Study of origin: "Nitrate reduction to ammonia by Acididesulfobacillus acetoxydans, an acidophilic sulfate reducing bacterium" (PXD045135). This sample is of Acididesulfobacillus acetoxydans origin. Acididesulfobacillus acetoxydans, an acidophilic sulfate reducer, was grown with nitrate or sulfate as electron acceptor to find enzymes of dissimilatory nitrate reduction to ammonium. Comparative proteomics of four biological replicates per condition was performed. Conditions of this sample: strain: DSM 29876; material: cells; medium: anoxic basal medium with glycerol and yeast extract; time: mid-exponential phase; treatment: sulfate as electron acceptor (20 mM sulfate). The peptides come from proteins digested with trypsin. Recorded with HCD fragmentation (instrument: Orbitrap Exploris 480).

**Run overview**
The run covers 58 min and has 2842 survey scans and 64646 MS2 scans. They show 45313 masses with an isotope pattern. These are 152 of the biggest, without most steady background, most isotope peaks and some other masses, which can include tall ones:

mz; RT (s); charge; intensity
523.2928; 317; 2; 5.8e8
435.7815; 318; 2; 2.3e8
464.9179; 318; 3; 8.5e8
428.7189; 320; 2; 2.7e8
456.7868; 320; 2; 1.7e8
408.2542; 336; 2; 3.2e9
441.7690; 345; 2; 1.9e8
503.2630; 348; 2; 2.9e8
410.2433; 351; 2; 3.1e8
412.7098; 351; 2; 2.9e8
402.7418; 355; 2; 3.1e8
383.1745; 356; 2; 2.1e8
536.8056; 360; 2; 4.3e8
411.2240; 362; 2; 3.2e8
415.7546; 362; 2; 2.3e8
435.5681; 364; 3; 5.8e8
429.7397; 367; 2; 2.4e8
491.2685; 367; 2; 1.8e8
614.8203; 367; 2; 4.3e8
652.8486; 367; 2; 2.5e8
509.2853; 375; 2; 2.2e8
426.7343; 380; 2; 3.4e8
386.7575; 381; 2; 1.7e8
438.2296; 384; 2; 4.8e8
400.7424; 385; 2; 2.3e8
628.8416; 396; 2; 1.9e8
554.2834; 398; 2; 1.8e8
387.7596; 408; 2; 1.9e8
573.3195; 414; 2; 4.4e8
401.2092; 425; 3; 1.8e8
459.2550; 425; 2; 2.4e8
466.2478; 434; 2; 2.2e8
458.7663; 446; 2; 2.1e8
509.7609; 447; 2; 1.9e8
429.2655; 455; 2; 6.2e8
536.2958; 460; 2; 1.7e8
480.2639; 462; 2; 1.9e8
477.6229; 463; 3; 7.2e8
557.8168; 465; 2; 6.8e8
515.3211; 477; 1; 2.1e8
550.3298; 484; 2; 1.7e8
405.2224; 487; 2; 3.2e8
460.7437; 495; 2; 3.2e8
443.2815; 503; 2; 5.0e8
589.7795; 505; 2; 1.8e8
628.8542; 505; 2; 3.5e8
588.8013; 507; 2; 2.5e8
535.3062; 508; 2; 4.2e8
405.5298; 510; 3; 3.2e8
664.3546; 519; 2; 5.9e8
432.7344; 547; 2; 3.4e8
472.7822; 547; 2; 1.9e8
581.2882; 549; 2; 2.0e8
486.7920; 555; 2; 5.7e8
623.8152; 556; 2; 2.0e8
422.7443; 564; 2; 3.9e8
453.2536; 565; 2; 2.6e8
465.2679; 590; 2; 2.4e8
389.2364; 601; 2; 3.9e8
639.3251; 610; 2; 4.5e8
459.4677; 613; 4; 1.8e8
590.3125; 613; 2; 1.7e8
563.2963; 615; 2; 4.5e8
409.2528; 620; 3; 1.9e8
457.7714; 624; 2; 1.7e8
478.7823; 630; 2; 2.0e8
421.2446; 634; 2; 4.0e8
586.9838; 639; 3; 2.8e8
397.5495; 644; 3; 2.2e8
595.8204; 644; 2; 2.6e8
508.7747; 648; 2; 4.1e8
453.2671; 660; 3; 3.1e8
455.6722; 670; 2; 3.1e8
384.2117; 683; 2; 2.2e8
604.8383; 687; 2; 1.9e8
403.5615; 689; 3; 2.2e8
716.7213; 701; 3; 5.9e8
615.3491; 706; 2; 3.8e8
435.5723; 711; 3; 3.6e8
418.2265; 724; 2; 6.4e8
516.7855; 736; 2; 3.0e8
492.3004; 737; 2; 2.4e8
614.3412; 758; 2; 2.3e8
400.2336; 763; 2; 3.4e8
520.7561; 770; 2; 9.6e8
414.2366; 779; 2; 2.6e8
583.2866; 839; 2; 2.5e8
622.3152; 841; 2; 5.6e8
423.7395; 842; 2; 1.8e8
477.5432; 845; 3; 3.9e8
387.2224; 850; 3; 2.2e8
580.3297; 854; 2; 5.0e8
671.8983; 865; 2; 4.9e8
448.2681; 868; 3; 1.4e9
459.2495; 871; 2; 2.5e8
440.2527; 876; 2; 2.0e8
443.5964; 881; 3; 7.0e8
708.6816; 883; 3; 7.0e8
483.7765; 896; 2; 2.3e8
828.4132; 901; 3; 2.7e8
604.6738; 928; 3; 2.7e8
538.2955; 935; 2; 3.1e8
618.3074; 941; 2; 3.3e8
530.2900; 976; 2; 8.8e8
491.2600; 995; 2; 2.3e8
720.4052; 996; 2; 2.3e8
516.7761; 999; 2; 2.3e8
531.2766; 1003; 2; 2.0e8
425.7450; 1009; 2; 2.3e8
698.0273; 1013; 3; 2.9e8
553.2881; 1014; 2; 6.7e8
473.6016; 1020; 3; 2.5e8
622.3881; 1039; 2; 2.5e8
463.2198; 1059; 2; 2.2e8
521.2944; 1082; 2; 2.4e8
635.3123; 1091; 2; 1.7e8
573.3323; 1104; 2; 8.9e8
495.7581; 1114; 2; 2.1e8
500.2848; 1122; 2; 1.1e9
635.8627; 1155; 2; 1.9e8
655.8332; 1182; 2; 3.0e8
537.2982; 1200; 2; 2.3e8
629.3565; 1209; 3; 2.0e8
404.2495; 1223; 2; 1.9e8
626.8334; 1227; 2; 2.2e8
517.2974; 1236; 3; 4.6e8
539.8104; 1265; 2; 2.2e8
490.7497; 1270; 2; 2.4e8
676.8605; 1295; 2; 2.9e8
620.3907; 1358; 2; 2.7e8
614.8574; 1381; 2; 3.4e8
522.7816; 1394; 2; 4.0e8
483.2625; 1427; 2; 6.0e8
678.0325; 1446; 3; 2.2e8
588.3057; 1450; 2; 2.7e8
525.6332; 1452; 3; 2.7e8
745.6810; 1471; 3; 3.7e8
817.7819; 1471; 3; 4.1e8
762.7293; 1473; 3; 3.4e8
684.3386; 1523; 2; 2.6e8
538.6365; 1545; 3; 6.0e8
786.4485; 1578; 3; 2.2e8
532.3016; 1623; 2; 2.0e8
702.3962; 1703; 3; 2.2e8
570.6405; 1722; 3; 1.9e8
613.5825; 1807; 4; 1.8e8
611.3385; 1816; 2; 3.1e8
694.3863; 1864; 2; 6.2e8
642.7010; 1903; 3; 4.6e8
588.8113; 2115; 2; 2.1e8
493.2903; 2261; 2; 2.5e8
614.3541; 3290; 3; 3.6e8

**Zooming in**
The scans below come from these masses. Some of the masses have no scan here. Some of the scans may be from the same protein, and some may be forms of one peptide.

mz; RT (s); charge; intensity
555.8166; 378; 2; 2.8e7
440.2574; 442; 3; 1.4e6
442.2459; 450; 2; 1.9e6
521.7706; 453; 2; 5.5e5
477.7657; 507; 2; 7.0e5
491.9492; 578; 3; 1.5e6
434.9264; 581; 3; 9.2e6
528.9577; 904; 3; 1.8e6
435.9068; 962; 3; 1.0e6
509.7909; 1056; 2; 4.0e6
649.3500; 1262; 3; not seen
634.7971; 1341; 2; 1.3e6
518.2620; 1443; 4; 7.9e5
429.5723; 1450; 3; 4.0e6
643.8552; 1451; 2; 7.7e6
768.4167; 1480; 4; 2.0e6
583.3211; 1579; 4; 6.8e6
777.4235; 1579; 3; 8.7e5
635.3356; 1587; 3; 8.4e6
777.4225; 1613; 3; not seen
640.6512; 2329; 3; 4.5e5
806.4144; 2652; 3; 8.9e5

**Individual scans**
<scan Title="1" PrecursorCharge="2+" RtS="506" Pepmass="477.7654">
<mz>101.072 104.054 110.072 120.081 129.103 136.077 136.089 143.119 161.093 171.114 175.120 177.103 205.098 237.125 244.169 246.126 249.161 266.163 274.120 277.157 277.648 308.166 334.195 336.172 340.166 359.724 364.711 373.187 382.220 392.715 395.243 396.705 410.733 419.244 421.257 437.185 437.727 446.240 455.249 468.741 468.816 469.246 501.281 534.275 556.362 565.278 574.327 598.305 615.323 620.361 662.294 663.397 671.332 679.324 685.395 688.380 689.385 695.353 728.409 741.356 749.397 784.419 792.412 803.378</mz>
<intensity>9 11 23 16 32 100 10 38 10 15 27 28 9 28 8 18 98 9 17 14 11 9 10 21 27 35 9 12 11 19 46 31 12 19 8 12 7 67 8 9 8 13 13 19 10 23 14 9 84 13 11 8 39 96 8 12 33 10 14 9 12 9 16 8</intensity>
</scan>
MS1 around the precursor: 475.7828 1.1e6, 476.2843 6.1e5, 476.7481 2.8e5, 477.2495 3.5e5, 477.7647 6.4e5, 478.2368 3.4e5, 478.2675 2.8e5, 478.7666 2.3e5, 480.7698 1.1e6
Interpretation: GLIHKNMAA (leaning, 75%)
Fragment ions: 104.054 -> immonium M, 110.072 -> immonium H, 143.119 -> a2, 161.093 -> y2, 171.114 -> b2, 336.172 -> y6²⁺, 392.715 -> y7²⁺, 421.257 -> b4, 534.275 -> y5, 663.397 -> b6, 671.332 -> y6, 784.419 -> y7

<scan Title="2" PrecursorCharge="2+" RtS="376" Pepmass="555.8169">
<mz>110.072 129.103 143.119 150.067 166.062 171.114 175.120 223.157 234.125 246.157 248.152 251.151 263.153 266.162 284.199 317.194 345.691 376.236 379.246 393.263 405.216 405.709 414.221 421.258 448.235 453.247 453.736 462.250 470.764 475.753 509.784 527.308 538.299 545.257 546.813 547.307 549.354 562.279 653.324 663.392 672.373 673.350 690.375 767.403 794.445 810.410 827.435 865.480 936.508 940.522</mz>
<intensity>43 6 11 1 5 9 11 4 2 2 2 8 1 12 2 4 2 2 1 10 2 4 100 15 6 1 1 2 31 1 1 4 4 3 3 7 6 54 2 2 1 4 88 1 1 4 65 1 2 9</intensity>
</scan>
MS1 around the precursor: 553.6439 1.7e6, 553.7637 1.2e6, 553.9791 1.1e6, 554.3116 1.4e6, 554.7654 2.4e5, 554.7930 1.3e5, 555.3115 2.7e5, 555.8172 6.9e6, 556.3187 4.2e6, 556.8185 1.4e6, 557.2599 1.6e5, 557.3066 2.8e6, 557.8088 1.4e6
Interpretation: GLIHKNMAAR (confident, 99%)
Fragment ions: 110.072 -> immonium H, 143.119 -> a2, 171.114 -> b2, 175.120 -> y1, 223.157 -> internal-IH-CO, 246.157 -> y2, 251.151 -> internal-IH, 266.162 -> internal-HK, 284.199 -> b3, 317.194 -> y3, 345.691 -> y6²⁺, 379.246 -> internal-IHK, 393.263 -> a4, 405.709 -> y7-NH3²⁺, 414.221 -> y7²⁺, 421.258 -> b4, 448.235 -> y4, 462.250 -> y8-NH3²⁺, 470.764 -> y8²⁺, 527.308 -> y9²⁺, 545.257 -> y5-NH3, 546.813 -> prec-H2O²⁺, 547.307 -> prec-NH3²⁺, 549.354 -> b5, 562.279 -> y5, 663.392 -> b6, 673.350 -> y6-NH3, 690.375 -> y6, 794.445 -> b7, 810.410 -> y7-NH3, 827.435 -> y7, 865.480 -> b8, 936.508 -> b9, 940.522 -> y8

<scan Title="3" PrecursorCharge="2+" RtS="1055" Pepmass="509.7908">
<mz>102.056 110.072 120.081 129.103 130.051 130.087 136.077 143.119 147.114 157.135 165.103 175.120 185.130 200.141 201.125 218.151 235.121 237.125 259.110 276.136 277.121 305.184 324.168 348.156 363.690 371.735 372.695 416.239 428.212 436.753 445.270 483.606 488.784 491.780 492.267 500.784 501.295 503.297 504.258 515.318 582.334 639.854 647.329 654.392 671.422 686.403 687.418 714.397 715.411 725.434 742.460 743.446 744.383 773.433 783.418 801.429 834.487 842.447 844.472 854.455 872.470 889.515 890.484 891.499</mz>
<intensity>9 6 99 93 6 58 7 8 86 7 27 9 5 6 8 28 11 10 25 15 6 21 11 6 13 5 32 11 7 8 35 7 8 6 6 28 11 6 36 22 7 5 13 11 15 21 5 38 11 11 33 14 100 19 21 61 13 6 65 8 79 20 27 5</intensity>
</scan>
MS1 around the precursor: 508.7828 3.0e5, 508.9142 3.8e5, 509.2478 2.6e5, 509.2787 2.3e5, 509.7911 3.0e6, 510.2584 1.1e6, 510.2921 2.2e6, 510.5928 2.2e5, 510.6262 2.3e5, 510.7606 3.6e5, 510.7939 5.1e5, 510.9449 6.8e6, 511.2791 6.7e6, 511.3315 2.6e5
Interpretation: [Acetyl]-SFARPLSAK (confident, 99%)
Fragment ions: 102.056 -> a1, 120.081 -> immonium F, 129.103 -> y1-H2O, 130.051 -> b1, 130.087 -> y1-NH3, 147.114 -> y1, 200.141 -> y2-H2O, 201.125 -> y2-NH3, 218.151 -> y2, 259.110 -> b2-H2O, 277.121 -> b2, 305.184 -> y3, 348.156 -> b3, 371.735 -> y7²⁺, 436.753 -> y8-NH3²⁺, 445.270 -> y8²⁺, 500.784 -> prec-H2O²⁺, 504.258 -> b4, 515.318 -> y5, 654.392 -> y6-NH3, 671.422 -> y6, 686.403 -> a6, 714.397 -> b6, 725.434 -> y7-NH3, 742.460 -> y7, 773.433 -> a7, 783.418 -> b7-H2O, 801.429 -> b7, 844.472 -> a8, 854.455 -> b8-H2O, 872.470 -> b8

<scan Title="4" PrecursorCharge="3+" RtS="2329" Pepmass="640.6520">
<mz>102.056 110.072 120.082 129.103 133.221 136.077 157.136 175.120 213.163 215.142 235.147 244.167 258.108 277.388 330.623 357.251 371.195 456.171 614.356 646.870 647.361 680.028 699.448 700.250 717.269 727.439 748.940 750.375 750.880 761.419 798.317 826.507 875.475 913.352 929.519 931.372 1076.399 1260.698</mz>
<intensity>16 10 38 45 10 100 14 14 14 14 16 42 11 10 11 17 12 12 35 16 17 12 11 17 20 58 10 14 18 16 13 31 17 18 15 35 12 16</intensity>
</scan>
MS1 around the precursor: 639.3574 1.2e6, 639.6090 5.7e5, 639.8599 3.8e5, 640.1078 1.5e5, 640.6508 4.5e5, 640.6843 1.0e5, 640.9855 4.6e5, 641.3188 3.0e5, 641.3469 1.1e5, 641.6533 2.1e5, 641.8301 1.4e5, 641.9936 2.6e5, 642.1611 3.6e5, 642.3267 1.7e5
Interpretation: QNTEEDVDYVLEQLPK (fairly confident, 90%)
Fragment ions: 102.056 -> immonium E, 129.103 -> y1-H2O, 136.077 -> immonium Y, 213.163 -> internal-VL, 244.167 -> y2, 258.108 -> internal-EQ, 357.251 -> y3, 371.195 -> internal-LEQ, 456.171 -> b4-NH3, 614.356 -> y5, 700.250 -> b6-NH3, 717.269 -> b6, 727.439 -> y6, 798.317 -> b7-H2O, 826.507 -> y7, 913.352 -> b8-H2O, 931.372 -> b8

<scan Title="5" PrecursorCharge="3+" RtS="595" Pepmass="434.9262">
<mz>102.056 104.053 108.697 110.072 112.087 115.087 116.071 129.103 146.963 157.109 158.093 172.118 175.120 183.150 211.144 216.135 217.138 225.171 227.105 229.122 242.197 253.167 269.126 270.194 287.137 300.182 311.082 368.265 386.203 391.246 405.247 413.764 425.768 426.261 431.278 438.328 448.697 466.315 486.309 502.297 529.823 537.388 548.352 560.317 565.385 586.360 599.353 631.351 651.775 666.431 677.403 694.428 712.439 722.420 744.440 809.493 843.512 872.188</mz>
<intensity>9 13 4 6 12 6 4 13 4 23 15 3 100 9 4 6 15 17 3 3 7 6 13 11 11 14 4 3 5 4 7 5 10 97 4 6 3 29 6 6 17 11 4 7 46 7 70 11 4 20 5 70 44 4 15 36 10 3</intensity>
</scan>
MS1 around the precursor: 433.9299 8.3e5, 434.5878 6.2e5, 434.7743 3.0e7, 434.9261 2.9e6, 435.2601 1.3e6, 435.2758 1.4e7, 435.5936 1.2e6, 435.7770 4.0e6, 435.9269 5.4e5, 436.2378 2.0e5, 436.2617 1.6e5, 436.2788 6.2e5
Interpretation: MLSKVLAEQKR (confident, 99%)
Fragment ions: 102.056 -> immonium E, 104.053 -> immonium M, 112.087 -> immonium R-NH3, 157.109 -> y1-H2O, 158.093 -> y1-NH3, 175.120 -> y1, 217.138 -> a2, 386.203 -> internal-EQK, 391.246 -> y10³⁺, 431.278 -> y3, 486.309 -> y8²⁺, 529.823 -> y9²⁺, 560.317 -> y4, 586.360 -> y10²⁺, 631.351 -> y5, 744.440 -> y6, 843.512 -> y7
Apparently also in the isolation window: RLPVVER [z=2] - 270.194 -> b2, 466.315 -> b4, 502.297 -> y4, 565.385 -> b5, 599.353 -> y5, 694.428 -> b6, 712.439 -> y6

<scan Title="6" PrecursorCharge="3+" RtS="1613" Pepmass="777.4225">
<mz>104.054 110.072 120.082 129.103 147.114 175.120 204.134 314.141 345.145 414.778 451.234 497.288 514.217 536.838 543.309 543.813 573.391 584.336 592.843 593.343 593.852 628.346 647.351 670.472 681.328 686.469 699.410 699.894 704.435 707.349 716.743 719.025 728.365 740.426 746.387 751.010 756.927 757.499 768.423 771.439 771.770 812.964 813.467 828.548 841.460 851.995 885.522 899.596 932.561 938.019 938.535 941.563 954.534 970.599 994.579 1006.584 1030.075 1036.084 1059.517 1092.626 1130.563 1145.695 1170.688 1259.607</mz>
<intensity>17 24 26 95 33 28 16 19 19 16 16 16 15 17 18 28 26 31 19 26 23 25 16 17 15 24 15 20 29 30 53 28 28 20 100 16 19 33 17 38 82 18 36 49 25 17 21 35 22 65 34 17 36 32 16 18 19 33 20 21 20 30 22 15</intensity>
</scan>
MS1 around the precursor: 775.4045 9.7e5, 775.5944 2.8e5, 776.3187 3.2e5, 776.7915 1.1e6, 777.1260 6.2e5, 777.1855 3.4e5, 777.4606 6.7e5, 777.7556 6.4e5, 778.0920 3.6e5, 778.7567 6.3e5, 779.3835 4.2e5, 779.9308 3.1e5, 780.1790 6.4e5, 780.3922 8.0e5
Interpretation: RFEEALPTDAETAAAALKKAAR (confident, 99%)
Fragment ions: 120.082 -> immonium F, 175.120 -> y1, 414.778 -> y8²⁺, 514.217 -> internal-PTDAE, 573.391 -> y5, 686.469 -> y6, 707.349 -> b13-H2O²⁺, 728.365 -> b6-H2O, 746.387 -> b6, 757.499 -> y7, 828.548 -> y8, 899.596 -> y9, 970.599 -> y10, 1059.517 -> b9, 1130.563 -> b10, 1259.607 -> b11

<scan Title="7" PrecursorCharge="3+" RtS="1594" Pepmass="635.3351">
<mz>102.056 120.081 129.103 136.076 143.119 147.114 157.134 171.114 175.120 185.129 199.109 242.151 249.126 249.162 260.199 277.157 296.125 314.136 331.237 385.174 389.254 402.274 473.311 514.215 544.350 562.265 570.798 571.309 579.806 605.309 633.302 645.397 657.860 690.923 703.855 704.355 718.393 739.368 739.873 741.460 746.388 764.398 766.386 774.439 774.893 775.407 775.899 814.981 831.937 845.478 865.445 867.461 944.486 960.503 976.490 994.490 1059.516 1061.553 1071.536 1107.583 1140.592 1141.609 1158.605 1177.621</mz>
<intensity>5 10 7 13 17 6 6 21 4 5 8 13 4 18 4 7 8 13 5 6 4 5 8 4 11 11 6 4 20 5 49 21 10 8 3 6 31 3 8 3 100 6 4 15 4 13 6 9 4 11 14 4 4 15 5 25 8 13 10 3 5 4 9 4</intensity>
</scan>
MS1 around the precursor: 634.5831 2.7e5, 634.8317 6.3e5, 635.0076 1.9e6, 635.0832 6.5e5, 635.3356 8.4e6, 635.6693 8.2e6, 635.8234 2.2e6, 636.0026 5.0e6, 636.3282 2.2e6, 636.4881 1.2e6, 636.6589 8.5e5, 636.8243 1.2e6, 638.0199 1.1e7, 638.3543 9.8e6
Relative to scan 6, this peptide measures about 426.26 Da lighter. The peaks in common include that scan's b6 and b9. Shifted by that mass: scan 6's y7 to 331.237 (y3 here), y10 to 544.350 (y6 here).
Interpretation: RFEEALPTDAETAAAALK (confident, 99%)
Fragment ions: 102.056 -> immonium E, 120.081 -> immonium F, 129.103 -> y1-H2O, 147.114 -> y1, 157.134 -> internal-AL-CO, 171.114 -> internal-PT-CO, 185.129 -> internal-AL, 199.109 -> internal-PT, 260.199 -> y2, 296.125 -> internal-PTD-H2O, 314.136 -> internal-PTD, 331.237 -> y3, 385.174 -> internal-PTDA, 402.274 -> y4, 473.311 -> y5, 514.215 -> internal-PTDAE, 544.350 -> y6, 562.265 -> b4, 570.798 -> y12-H2O²⁺, 579.806 -> y12²⁺, 605.309 -> a5, 633.302 -> b5, 645.397 -> y7, 718.393 -> a6, 746.388 -> b6, 774.439 -> y8, 845.478 -> y9, 865.445 -> y17-H2O²⁺, 944.486 -> b8, 960.503 -> y10, 1059.516 -> b9, 1061.553 -> y11, 1140.592 -> y12-H2O, 1158.605 -> y12

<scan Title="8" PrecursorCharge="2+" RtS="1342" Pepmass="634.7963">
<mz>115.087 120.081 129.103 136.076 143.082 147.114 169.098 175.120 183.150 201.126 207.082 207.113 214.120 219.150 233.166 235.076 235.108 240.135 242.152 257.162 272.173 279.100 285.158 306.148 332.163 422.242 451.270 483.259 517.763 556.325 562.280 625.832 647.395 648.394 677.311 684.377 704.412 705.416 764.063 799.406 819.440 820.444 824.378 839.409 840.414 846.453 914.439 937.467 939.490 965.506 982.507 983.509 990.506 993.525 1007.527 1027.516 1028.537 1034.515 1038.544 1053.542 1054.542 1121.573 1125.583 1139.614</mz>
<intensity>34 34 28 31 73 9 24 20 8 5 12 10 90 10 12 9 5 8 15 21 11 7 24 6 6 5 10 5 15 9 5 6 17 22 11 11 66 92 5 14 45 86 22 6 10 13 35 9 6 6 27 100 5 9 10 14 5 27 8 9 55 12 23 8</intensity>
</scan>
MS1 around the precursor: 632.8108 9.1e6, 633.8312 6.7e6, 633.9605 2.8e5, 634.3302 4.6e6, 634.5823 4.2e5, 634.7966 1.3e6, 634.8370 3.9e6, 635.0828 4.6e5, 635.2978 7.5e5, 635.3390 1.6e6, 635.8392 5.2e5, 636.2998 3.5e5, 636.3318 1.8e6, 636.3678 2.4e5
Interpretation: M[Oxidation]SPLFDQMQR (fairly confident, 90%)
Fragment ions: 120.081 -> immonium F, 175.120 -> y1, 207.082 -> a2, 235.076 -> b2, 517.763 -> y8²⁺, 562.280 -> y4, 677.311 -> y5, 824.378 -> y6, 937.467 -> y7, 1034.515 -> y8
Apparently also in the isolation window: AAAAYDGPVYLR [z=2] - 143.082 -> b2, 214.120 -> b3, 285.158 -> b4, 451.270 -> y3, 647.395 -> y5, 704.412 -> y6, 819.440 -> y7, 982.507 -> y8, 1053.542 -> y9

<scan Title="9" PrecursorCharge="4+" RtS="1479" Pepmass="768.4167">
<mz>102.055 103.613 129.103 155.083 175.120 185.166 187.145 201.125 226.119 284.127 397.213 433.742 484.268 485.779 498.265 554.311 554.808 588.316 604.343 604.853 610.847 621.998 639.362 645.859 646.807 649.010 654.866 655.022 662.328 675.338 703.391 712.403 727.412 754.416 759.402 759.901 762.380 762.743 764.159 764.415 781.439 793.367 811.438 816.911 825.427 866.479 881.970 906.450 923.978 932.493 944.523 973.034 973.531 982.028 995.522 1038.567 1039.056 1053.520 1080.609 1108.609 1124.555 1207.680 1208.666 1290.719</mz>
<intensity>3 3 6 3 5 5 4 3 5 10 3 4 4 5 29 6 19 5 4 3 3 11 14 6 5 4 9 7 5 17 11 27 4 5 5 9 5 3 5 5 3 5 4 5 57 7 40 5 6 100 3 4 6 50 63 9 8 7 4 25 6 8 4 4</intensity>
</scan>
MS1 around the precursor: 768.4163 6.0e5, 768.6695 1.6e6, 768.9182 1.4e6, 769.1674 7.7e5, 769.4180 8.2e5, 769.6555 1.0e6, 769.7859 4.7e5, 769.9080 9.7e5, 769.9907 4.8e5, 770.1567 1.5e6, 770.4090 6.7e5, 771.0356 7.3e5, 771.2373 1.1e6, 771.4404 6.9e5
Interpretation: LVRDVEPGEIVTIDEQGLHSRPGLTSPR (confident, 99%)
Fragment ions: 102.055 -> immonium E, 155.083 -> internal-PG, 175.120 -> y1, 185.166 -> a2, 201.125 -> internal-VT, 284.127 -> internal-EPG, 397.213 -> internal-PGEI, 433.742 -> b8²⁺, 485.779 -> y9²⁺, 498.265 -> b9²⁺, 554.311 -> y10²⁺, 554.808 -> b10²⁺, 588.316 -> y16³⁺, 604.343 -> b11²⁺, 610.847 -> y11²⁺, 621.998 -> y17³⁺, 639.362 -> y12²⁺, 645.859 -> b12-H2O²⁺, 654.866 -> b12²⁺, 655.022 -> y18³⁺, 703.391 -> y13²⁺, 712.403 -> b6, 727.412 -> y7, 759.402 -> y14-NH3²⁺, 759.901 -> y14-NH3²⁺+i, 764.159 -> prec-NH3⁴⁺, 764.415 -> prec-NH3⁴⁺+i, 816.911 -> y15-NH3²⁺, 825.427 -> y15²⁺, 866.479 -> b8, 881.970 -> y16²⁺, 923.978 -> y17-NH3²⁺, 932.493 -> y17²⁺, 982.028 -> y18²⁺, 995.522 -> b9, 1038.567 -> y19²⁺, 1080.609 -> a10, 1108.609 -> b10, 1207.680 -> b11, 1290.719 -> b12-H2O

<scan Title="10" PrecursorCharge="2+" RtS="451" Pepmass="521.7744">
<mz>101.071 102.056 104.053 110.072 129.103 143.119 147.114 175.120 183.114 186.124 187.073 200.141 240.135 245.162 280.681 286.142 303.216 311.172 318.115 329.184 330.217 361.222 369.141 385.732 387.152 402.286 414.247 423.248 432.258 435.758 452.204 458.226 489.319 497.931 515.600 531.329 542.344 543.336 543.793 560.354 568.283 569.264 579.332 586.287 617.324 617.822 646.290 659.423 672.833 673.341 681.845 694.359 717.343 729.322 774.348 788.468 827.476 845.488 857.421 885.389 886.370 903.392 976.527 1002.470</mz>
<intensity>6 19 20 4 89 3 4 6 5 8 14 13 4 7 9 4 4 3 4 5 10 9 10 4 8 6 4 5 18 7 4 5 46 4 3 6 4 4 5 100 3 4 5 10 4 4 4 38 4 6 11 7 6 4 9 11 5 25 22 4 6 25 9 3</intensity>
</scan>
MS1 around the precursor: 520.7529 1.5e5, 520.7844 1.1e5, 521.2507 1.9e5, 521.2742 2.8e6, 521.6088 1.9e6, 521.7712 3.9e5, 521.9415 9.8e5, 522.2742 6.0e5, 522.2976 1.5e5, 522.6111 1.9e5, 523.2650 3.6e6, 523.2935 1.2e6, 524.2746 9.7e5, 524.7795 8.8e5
Interpretation: GKYDFERK (fairly confident, 90%)
Fragment ions: 102.056 -> immonium E, 129.103 -> y1-H2O, 147.114 -> y1, 186.124 -> b2, 303.216 -> y2, 414.247 -> y3-H2O, 432.258 -> y3, 579.332 -> y4, 694.359 -> y5, 857.421 -> y6
Apparently also in the isolation window: AKEEQMGEVASVRK [z=3] - 200.141 -> b2, 329.184 -> b3, 402.286 -> y3, 458.226 -> b4, 489.319 -> y4, 560.354 -> y5, 586.287 -> b5, 659.423 -> y6, 774.348 -> b7, 788.468 -> y7, 845.488 -> y8, 903.392 -> b8, 976.527 -> y9, 1002.470 -> b9

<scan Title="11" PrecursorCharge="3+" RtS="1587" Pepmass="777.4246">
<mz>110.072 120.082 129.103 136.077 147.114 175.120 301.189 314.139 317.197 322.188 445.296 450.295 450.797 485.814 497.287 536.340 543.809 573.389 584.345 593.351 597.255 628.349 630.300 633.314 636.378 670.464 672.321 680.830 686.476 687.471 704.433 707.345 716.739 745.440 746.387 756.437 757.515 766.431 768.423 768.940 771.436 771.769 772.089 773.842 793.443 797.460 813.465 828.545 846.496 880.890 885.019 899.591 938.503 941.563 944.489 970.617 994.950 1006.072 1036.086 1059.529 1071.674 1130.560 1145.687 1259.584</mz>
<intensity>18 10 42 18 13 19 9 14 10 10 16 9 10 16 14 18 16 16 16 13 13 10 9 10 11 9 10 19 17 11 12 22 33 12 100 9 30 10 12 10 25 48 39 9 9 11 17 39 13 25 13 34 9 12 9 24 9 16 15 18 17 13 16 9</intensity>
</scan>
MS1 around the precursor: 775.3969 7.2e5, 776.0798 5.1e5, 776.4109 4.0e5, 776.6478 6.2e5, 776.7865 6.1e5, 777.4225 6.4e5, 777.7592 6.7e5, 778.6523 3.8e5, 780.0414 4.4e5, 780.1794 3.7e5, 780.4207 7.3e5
The same precursor as scan 6 and at about the same time. Recurring here: that scan's b11, y1, y5, y6, y7, y8, y9 and y10.
Interpretation: RFEEALPTDAETAAAALKKAAR (confident, 99%)
Fragment ions: 120.082 -> immonium F, 175.120 -> y1, 314.139 -> internal-PTD, 317.197 -> y3, 445.296 -> y4, 450.295 -> y9²⁺, 450.797 -> y9²⁺+i, 485.814 -> y10²⁺, 536.340 -> y11²⁺, 573.389 -> y5, 630.300 -> b11²⁺, 633.314 -> b5, 636.378 -> y13²⁺, 672.321 -> b12-NH3²⁺, 680.830 -> b12²⁺, 686.476 -> y6, 707.345 -> b13-H2O²⁺, 746.387 -> b6, 757.515 -> y7, 771.436 -> prec-H2O³⁺, 771.769 -> prec-H2O³⁺+i, 828.545 -> y8, 885.019 -> y18²⁺, 899.591 -> y9, 944.489 -> b8, 970.617 -> y10, 1059.529 -> b9, 1071.674 -> y11, 1130.560 -> b10, 1259.584 -> b11

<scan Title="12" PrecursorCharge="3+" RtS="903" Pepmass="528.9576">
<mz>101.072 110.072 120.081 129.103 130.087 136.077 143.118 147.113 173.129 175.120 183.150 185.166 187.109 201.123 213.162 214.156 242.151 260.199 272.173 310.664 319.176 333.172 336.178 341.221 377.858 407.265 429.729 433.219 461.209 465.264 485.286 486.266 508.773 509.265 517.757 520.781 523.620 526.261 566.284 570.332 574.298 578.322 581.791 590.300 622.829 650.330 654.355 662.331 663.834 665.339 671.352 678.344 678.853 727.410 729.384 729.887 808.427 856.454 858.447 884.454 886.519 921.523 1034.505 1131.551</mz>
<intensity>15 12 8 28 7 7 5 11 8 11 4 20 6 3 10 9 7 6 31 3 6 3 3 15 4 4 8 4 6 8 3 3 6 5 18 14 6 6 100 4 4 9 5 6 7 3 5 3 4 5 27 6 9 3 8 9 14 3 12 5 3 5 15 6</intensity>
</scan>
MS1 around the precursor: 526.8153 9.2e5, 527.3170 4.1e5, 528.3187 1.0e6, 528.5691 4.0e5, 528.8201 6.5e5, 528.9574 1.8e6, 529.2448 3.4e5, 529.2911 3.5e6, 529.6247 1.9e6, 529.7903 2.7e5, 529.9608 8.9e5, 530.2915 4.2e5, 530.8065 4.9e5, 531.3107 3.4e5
Interpretation: VLQLPPEHPGSSAPR (confident, 99%)
Fragment ions: 101.072 -> immonium Q, 110.072 -> immonium H, 175.120 -> y1, 185.166 -> a2, 213.162 -> b2, 214.156 -> internal-LQ-CO, 242.151 -> internal-LQ, 272.173 -> y2, 336.178 -> y7²⁺, 341.221 -> b3, 517.757 -> y10²⁺, 566.284 -> y11²⁺, 574.298 -> y6, 578.322 -> b11²⁺, 622.829 -> y12²⁺, 671.352 -> y7, 678.344 -> y13-NH3²⁺, 1034.505 -> y10, 1131.551 -> y11
Apparently also in the isolation window: KTSNPHITHYFIK [z=3] - 147.113 -> y1, 260.199 -> y2, 407.265 -> y3, 570.332 -> y4, 665.339 -> b6, 921.523 -> y7

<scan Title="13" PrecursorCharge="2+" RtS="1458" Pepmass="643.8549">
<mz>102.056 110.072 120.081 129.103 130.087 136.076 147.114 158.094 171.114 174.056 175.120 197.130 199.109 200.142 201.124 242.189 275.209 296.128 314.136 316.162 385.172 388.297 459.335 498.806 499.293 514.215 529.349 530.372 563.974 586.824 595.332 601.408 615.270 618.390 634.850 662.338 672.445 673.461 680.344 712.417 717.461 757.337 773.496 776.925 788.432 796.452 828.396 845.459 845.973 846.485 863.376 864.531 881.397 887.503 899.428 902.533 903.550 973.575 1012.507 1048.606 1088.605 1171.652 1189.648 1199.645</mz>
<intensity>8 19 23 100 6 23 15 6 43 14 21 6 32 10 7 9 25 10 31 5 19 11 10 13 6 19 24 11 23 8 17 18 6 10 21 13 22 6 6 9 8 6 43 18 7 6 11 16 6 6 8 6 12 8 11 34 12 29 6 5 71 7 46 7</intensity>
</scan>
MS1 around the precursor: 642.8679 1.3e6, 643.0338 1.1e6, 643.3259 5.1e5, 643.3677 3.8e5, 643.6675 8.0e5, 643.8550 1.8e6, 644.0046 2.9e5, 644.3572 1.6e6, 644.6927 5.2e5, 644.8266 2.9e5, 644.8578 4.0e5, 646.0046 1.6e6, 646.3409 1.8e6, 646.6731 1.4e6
Interpretation: PTDAETAAAALKK (confident, 99%)
Fragment ions: 102.056 -> immonium E, 129.103 -> y1-H2O, 130.087 -> y1-NH3, 147.114 -> y1, 171.114 -> a2, 199.109 -> b2, 242.189 -> internal-LK, 275.209 -> y2, 296.128 -> b3-H2O, 314.136 -> b3, 385.172 -> b4, 388.297 -> y3, 459.335 -> y4, 514.215 -> b5, 530.372 -> y5, 586.824 -> y12-NH3²⁺, 595.332 -> y12²⁺, 601.408 -> y6, 615.270 -> b6, 634.850 -> prec-H2O²⁺, 672.445 -> y7, 757.337 -> b8, 773.496 -> y8, 828.396 -> b9, 881.397 -> b10-H2O, 899.428 -> b10, 902.533 -> y9, 973.575 -> y10, 1012.507 -> b11, 1088.605 -> y11, 1171.652 -> y12-H2O, 1189.648 -> y12

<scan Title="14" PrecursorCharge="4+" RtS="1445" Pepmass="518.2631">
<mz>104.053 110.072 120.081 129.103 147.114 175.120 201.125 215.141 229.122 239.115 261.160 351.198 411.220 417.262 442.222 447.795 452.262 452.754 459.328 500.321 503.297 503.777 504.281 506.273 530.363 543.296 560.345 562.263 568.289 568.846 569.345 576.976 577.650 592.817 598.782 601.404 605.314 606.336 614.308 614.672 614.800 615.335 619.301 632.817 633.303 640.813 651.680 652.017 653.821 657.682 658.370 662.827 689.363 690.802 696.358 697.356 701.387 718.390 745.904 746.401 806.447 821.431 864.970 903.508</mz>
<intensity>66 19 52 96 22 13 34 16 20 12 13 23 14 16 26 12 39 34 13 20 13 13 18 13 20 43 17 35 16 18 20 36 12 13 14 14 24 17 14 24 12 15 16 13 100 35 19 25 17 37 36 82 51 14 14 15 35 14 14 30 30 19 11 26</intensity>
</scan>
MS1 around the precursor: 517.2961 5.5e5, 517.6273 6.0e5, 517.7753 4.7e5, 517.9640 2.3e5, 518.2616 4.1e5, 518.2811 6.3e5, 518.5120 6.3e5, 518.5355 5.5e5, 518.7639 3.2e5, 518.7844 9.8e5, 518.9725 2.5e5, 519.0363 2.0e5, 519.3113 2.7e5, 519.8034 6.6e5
Interpretation: RFEEALPTDAETAAAALKK with a calcium ion in place of two protons (+37.947 Da) (unlocalised) (tentative, 40%)
Fragment ions: 120.081 -> immonium F, 129.103 -> y1-H2O, 147.114 -> y1, 442.222 -> y13³⁺, 459.328 -> y4, 530.363 -> y5, 562.263 -> b4, 601.404 -> y6, 614.308 -> y12²⁺, 633.303 -> b5, 653.821 -> y13-H2O²⁺, 662.827 -> y13²⁺, 690.802 -> b12-H2O²⁺

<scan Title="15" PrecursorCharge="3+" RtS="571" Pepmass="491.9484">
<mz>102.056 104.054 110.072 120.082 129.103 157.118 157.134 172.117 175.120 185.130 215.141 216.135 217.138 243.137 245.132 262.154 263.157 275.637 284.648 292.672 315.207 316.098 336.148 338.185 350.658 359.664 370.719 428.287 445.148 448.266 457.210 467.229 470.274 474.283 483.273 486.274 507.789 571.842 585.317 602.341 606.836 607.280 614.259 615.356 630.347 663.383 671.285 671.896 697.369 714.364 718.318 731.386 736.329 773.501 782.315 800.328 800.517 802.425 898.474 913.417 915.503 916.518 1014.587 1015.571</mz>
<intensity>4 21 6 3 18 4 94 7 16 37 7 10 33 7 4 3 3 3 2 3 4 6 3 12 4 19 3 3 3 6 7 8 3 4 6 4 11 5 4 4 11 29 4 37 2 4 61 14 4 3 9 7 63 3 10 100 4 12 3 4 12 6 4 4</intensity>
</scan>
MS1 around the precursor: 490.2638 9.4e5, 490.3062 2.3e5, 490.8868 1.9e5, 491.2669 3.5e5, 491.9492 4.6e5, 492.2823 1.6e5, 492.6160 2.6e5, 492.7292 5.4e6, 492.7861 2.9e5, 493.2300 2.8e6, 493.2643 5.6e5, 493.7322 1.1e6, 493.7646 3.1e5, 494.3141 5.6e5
Relative to scan 5, the neutral mass is about 171.07 Da heavier. Shifted by that mass: scan 5's y3 to 602.341 (y5 here), y4 to 731.386 (y6 here), y5 to 802.425 (y7 here), y6 to 915.503 (y8 here), y7 to 1014.587 (y9 here).
Interpretation: MLSKVLAEQKRGN (confident, 99%)
Fragment ions: 102.056 -> immonium E, 104.054 -> immonium M, 217.138 -> a2, 245.132 -> b2, 315.207 -> internal-SKV, 428.287 -> internal-LSKV, 448.266 -> y12³⁺, 474.283 -> y4, 486.274 -> prec-NH3³⁺, 507.789 -> y9²⁺, 571.842 -> y10²⁺, 585.317 -> y5-NH3, 602.341 -> y5, 606.836 -> y11-NH3²⁺, 615.356 -> y11²⁺, 663.383 -> y12-NH3²⁺, 671.896 -> y12²⁺, 714.364 -> y6-NH3, 731.386 -> y6, 802.425 -> y7, 898.474 -> y8-NH3, 915.503 -> y8, 1014.587 -> y9
Apparently also in the isolation window: ALEGM[Oxidation]EYR [z=2] - 175.120 -> y1, 185.130 -> b2, 338.185 -> y2, 467.229 -> y3, 671.285 -> y5, 800.328 -> y6, 913.417 -> y7

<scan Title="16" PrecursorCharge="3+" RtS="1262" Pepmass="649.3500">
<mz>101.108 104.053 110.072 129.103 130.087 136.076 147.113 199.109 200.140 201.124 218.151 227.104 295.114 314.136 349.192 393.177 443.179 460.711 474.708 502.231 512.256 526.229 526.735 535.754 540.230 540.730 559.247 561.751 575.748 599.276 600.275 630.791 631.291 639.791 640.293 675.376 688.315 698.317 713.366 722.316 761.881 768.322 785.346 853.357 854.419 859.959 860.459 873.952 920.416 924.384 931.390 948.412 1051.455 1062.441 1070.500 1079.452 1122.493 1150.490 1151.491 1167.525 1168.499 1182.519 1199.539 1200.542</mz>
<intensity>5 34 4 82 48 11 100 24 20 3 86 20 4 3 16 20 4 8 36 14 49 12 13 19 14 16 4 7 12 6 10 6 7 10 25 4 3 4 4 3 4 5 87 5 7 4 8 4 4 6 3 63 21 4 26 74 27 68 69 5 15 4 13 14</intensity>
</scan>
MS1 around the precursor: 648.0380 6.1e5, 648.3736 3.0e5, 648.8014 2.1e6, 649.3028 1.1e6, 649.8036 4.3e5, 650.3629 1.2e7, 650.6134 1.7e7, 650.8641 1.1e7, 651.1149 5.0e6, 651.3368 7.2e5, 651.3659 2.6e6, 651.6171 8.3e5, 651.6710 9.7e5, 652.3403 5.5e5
Interpretation: unassigned

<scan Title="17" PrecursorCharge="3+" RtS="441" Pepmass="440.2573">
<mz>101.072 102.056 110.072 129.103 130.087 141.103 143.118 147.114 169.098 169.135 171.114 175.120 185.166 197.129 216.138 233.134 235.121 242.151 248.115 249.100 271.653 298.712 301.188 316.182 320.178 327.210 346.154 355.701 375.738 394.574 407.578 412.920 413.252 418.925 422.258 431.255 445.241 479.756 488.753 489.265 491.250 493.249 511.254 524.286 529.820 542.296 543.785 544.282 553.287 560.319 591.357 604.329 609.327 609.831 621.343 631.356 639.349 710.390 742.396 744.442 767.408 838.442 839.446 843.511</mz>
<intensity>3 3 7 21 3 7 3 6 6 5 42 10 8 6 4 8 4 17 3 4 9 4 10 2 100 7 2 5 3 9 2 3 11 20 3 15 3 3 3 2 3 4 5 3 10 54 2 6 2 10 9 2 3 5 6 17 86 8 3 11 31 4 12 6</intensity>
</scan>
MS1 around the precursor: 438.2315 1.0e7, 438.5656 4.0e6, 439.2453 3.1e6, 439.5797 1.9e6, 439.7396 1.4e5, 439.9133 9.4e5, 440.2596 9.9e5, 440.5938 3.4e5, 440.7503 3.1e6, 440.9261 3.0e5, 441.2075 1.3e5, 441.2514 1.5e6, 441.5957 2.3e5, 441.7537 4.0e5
Against scan 5, the neutral mass is about 15.99 Da heavier. The peaks in common include that scan's y1, y4, y5, y6, y7 and y9²⁺.
Interpretation: M[Oxidation]LSKVLAEQKR (confident, 99%)
Fragment ions: 101.072 -> immonium Q, 102.056 -> immonium E, 175.120 -> y1, 197.129 -> b2-CH4SO, 216.138 -> y3²⁺, 233.134 -> a2, 271.653 -> y4-H2O²⁺, 316.182 -> y5²⁺, 413.252 -> y7-H2O²⁺, 418.925 -> prec-CH4SO³⁺, 422.258 -> y7²⁺, 529.820 -> y9²⁺, 560.319 -> y4, 631.356 -> y5, 744.442 -> y6, 843.511 -> y7

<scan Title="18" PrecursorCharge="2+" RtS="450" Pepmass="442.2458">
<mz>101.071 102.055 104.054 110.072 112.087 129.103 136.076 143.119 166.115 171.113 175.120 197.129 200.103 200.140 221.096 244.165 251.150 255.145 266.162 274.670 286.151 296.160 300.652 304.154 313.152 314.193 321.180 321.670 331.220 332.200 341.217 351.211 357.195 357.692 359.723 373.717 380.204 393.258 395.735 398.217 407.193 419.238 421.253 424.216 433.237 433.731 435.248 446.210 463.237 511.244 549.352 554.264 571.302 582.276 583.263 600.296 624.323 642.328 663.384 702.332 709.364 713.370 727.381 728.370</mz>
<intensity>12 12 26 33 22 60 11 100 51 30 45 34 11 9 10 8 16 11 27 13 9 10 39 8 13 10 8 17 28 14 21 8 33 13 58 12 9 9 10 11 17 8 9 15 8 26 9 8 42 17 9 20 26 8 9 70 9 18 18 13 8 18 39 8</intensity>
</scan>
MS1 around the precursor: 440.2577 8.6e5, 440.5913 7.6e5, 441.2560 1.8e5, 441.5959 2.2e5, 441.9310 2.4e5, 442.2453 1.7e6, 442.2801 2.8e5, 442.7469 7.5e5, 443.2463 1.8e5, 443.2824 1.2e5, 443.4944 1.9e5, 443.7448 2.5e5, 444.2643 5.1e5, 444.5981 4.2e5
Against scan 2, this peptide measures about 227.14 Da lighter. Shared peaks include that scan's b2, b4, b5 and b6. Moved by the same mass, divided by the ion's charge: that scan's y4 to 221.096 (y2 here), y6 to 463.237 (y4 here), y7 to 600.296 (y5 here), y7²⁺ to 300.652 (y5²⁺ here), y8 to 713.370 (y6 here).
Interpretation: GLIHKNMA (fairly confident, 95%)
Fragment ions: 104.054 -> immonium M, 110.072 -> immonium H, 143.119 -> a2, 171.113 -> b2, 221.096 -> y2, 300.652 -> y5²⁺, 332.200 -> b6²⁺, 357.195 -> y6²⁺, 380.204 -> internal-HKN, 421.253 -> b4, 433.237 -> prec-H2O²⁺, 433.731 -> prec-NH3²⁺, 446.210 -> y4-NH3, 463.237 -> y4, 511.244 -> internal-HKNM, 549.352 -> b5, 583.263 -> y5-NH3, 600.296 -> y5, 663.384 -> b6, 713.370 -> y6

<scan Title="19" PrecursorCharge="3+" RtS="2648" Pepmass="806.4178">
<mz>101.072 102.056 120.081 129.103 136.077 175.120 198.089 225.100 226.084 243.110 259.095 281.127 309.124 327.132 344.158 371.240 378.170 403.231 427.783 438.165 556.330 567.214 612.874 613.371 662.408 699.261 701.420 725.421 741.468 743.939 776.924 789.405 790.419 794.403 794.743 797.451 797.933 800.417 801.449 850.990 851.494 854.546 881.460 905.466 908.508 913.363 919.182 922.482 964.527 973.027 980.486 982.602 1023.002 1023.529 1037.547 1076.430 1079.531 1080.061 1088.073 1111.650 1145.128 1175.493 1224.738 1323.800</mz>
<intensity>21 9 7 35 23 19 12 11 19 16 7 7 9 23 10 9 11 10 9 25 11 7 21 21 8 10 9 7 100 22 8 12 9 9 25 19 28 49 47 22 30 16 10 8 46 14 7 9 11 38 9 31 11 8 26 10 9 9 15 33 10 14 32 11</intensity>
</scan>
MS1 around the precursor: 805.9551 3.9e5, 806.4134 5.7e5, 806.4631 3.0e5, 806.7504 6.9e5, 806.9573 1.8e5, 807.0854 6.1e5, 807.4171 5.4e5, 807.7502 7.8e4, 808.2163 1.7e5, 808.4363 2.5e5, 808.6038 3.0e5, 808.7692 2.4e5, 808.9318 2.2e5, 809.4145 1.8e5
Compared with scan 4, this peptide measures about 497.30 Da heavier. Moved by the same mass: that scan's y2 to 741.468 (y6 here), y3 to 854.546 (y7 here), y5 to 1111.650 (y9 here), y6 to 1224.738 (y10 here), y7 to 1323.800 (y11 here).
Interpretation: QNTEEDVDYVLEQLPKIVER (confident, 99%)
Fragment ions: 101.072 -> a1, 102.056 -> immonium E, 136.077 -> immonium Y, 175.120 -> y1, 225.100 -> b2-H2O, 226.084 -> b2-NH3, 243.110 -> b2, 259.095 -> internal-EE, 327.132 -> b3-NH3, 344.158 -> b3, 371.240 -> y6²⁺, 378.170 -> internal-VDY, 403.231 -> y3, 427.783 -> y7²⁺, 556.330 -> y9²⁺, 612.874 -> y10²⁺, 613.371 -> y10²⁺+i, 662.408 -> y11²⁺, 699.261 -> b6-H2O, 741.468 -> y6, 743.939 -> y12²⁺, 800.417 -> prec-H2O³⁺, 801.449 -> y13²⁺, 850.990 -> y14²⁺, 851.494 -> y14²⁺+i, 854.546 -> y7, 908.508 -> y15²⁺, 913.363 -> b8-H2O, 964.527 -> y16-NH3²⁺, 973.027 -> y16²⁺, 982.602 -> y8, 1037.547 -> y17²⁺, 1076.430 -> b9-H2O, 1088.073 -> y18²⁺, 1111.650 -> y9, 1175.493 -> b10-H2O, 1224.738 -> y10, 1323.800 -> y11

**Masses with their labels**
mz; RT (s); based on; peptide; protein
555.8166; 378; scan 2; GLIHKNMAAR; rpsT
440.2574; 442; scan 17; M[Oxidation]LSKVLAEQKR; Interconverting Keto-and Enol-Groups (A0A8S0W887)
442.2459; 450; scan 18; GLIHKNMA; rpsT
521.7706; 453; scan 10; GKYDFERK; purF
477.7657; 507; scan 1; GLIHKNMAA (uncertain); rpsT, if the peptide is right
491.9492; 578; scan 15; MLSKVLAEQKRGN; Interconverting Keto-and Enol-Groups (A0A8S0W887)
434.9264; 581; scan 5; MLSKVLAEQKR; Interconverting Keto-and Enol-Groups (A0A8S0W887)
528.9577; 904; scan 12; VLQLPPEHPGSSAPR; Cysteine-rich secretory protein family (A0A8S0Y2M1)
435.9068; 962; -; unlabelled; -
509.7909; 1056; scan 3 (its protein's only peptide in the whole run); [Acetyl]-SFARPLSAK; Lipoteichoic acid synthase-like (A0A8S0XAS1) (rests on one peptide)
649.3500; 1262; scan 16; unlabelled; -
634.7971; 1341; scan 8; M[Oxidation]SPLFDQMQR; iscS
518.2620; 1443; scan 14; RFEEALPTDAETAAAALKK + a calcium ion in place of two protons (+37.947 Da) (site open) (only a guess); rpsT, if the peptide is right
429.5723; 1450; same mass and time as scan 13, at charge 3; PTDAETAAAALKK; rpsT
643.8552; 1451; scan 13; PTDAETAAAALKK; rpsT
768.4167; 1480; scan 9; LVRDVEPGEIVTIDEQGLHSRPGLTSPR; purF
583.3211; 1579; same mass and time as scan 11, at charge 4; RFEEALPTDAETAAAALKKAAR; rpsT
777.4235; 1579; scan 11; RFEEALPTDAETAAAALKKAAR; rpsT
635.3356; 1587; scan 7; RFEEALPTDAETAAAALK; rpsT
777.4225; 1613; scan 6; RFEEALPTDAETAAAALKKAAR; rpsT
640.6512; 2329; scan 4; QNTEEDVDYVLEQLPK; iscS
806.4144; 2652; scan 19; QNTEEDVDYVLEQLPKIVER; iscS

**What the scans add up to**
- Scans 2, 6, 7, 11, 13 and 18: 5 peptides of Small ribosomal subunit protein bS20 (rpsT, A0A8S0W616). These scans cover residues 34-55 and 64-73 of its 90 residues. Scans 1 and 14 may belong here too.
- Scans 4, 8 and 19: 3 peptides of Cysteine desulfurase IscS (iscS, A0A8S0WNZ6). These scans cover residues 358-377 and 381-390 of its 395 residues.
- Scans 5, 15 and 17: 2 peptides of Interconverting Keto-and Enol-Groups (DEACI_1564, A0A8S0W887). These scans cover residues 56-68 of its 68 residues.
- Scans 9 and 10: 2 peptides of Amidophosphoribosyltransferase (purF, A0A8S0X4Q0). These scans cover residues 215-242 and 458-465 of its 467 residues.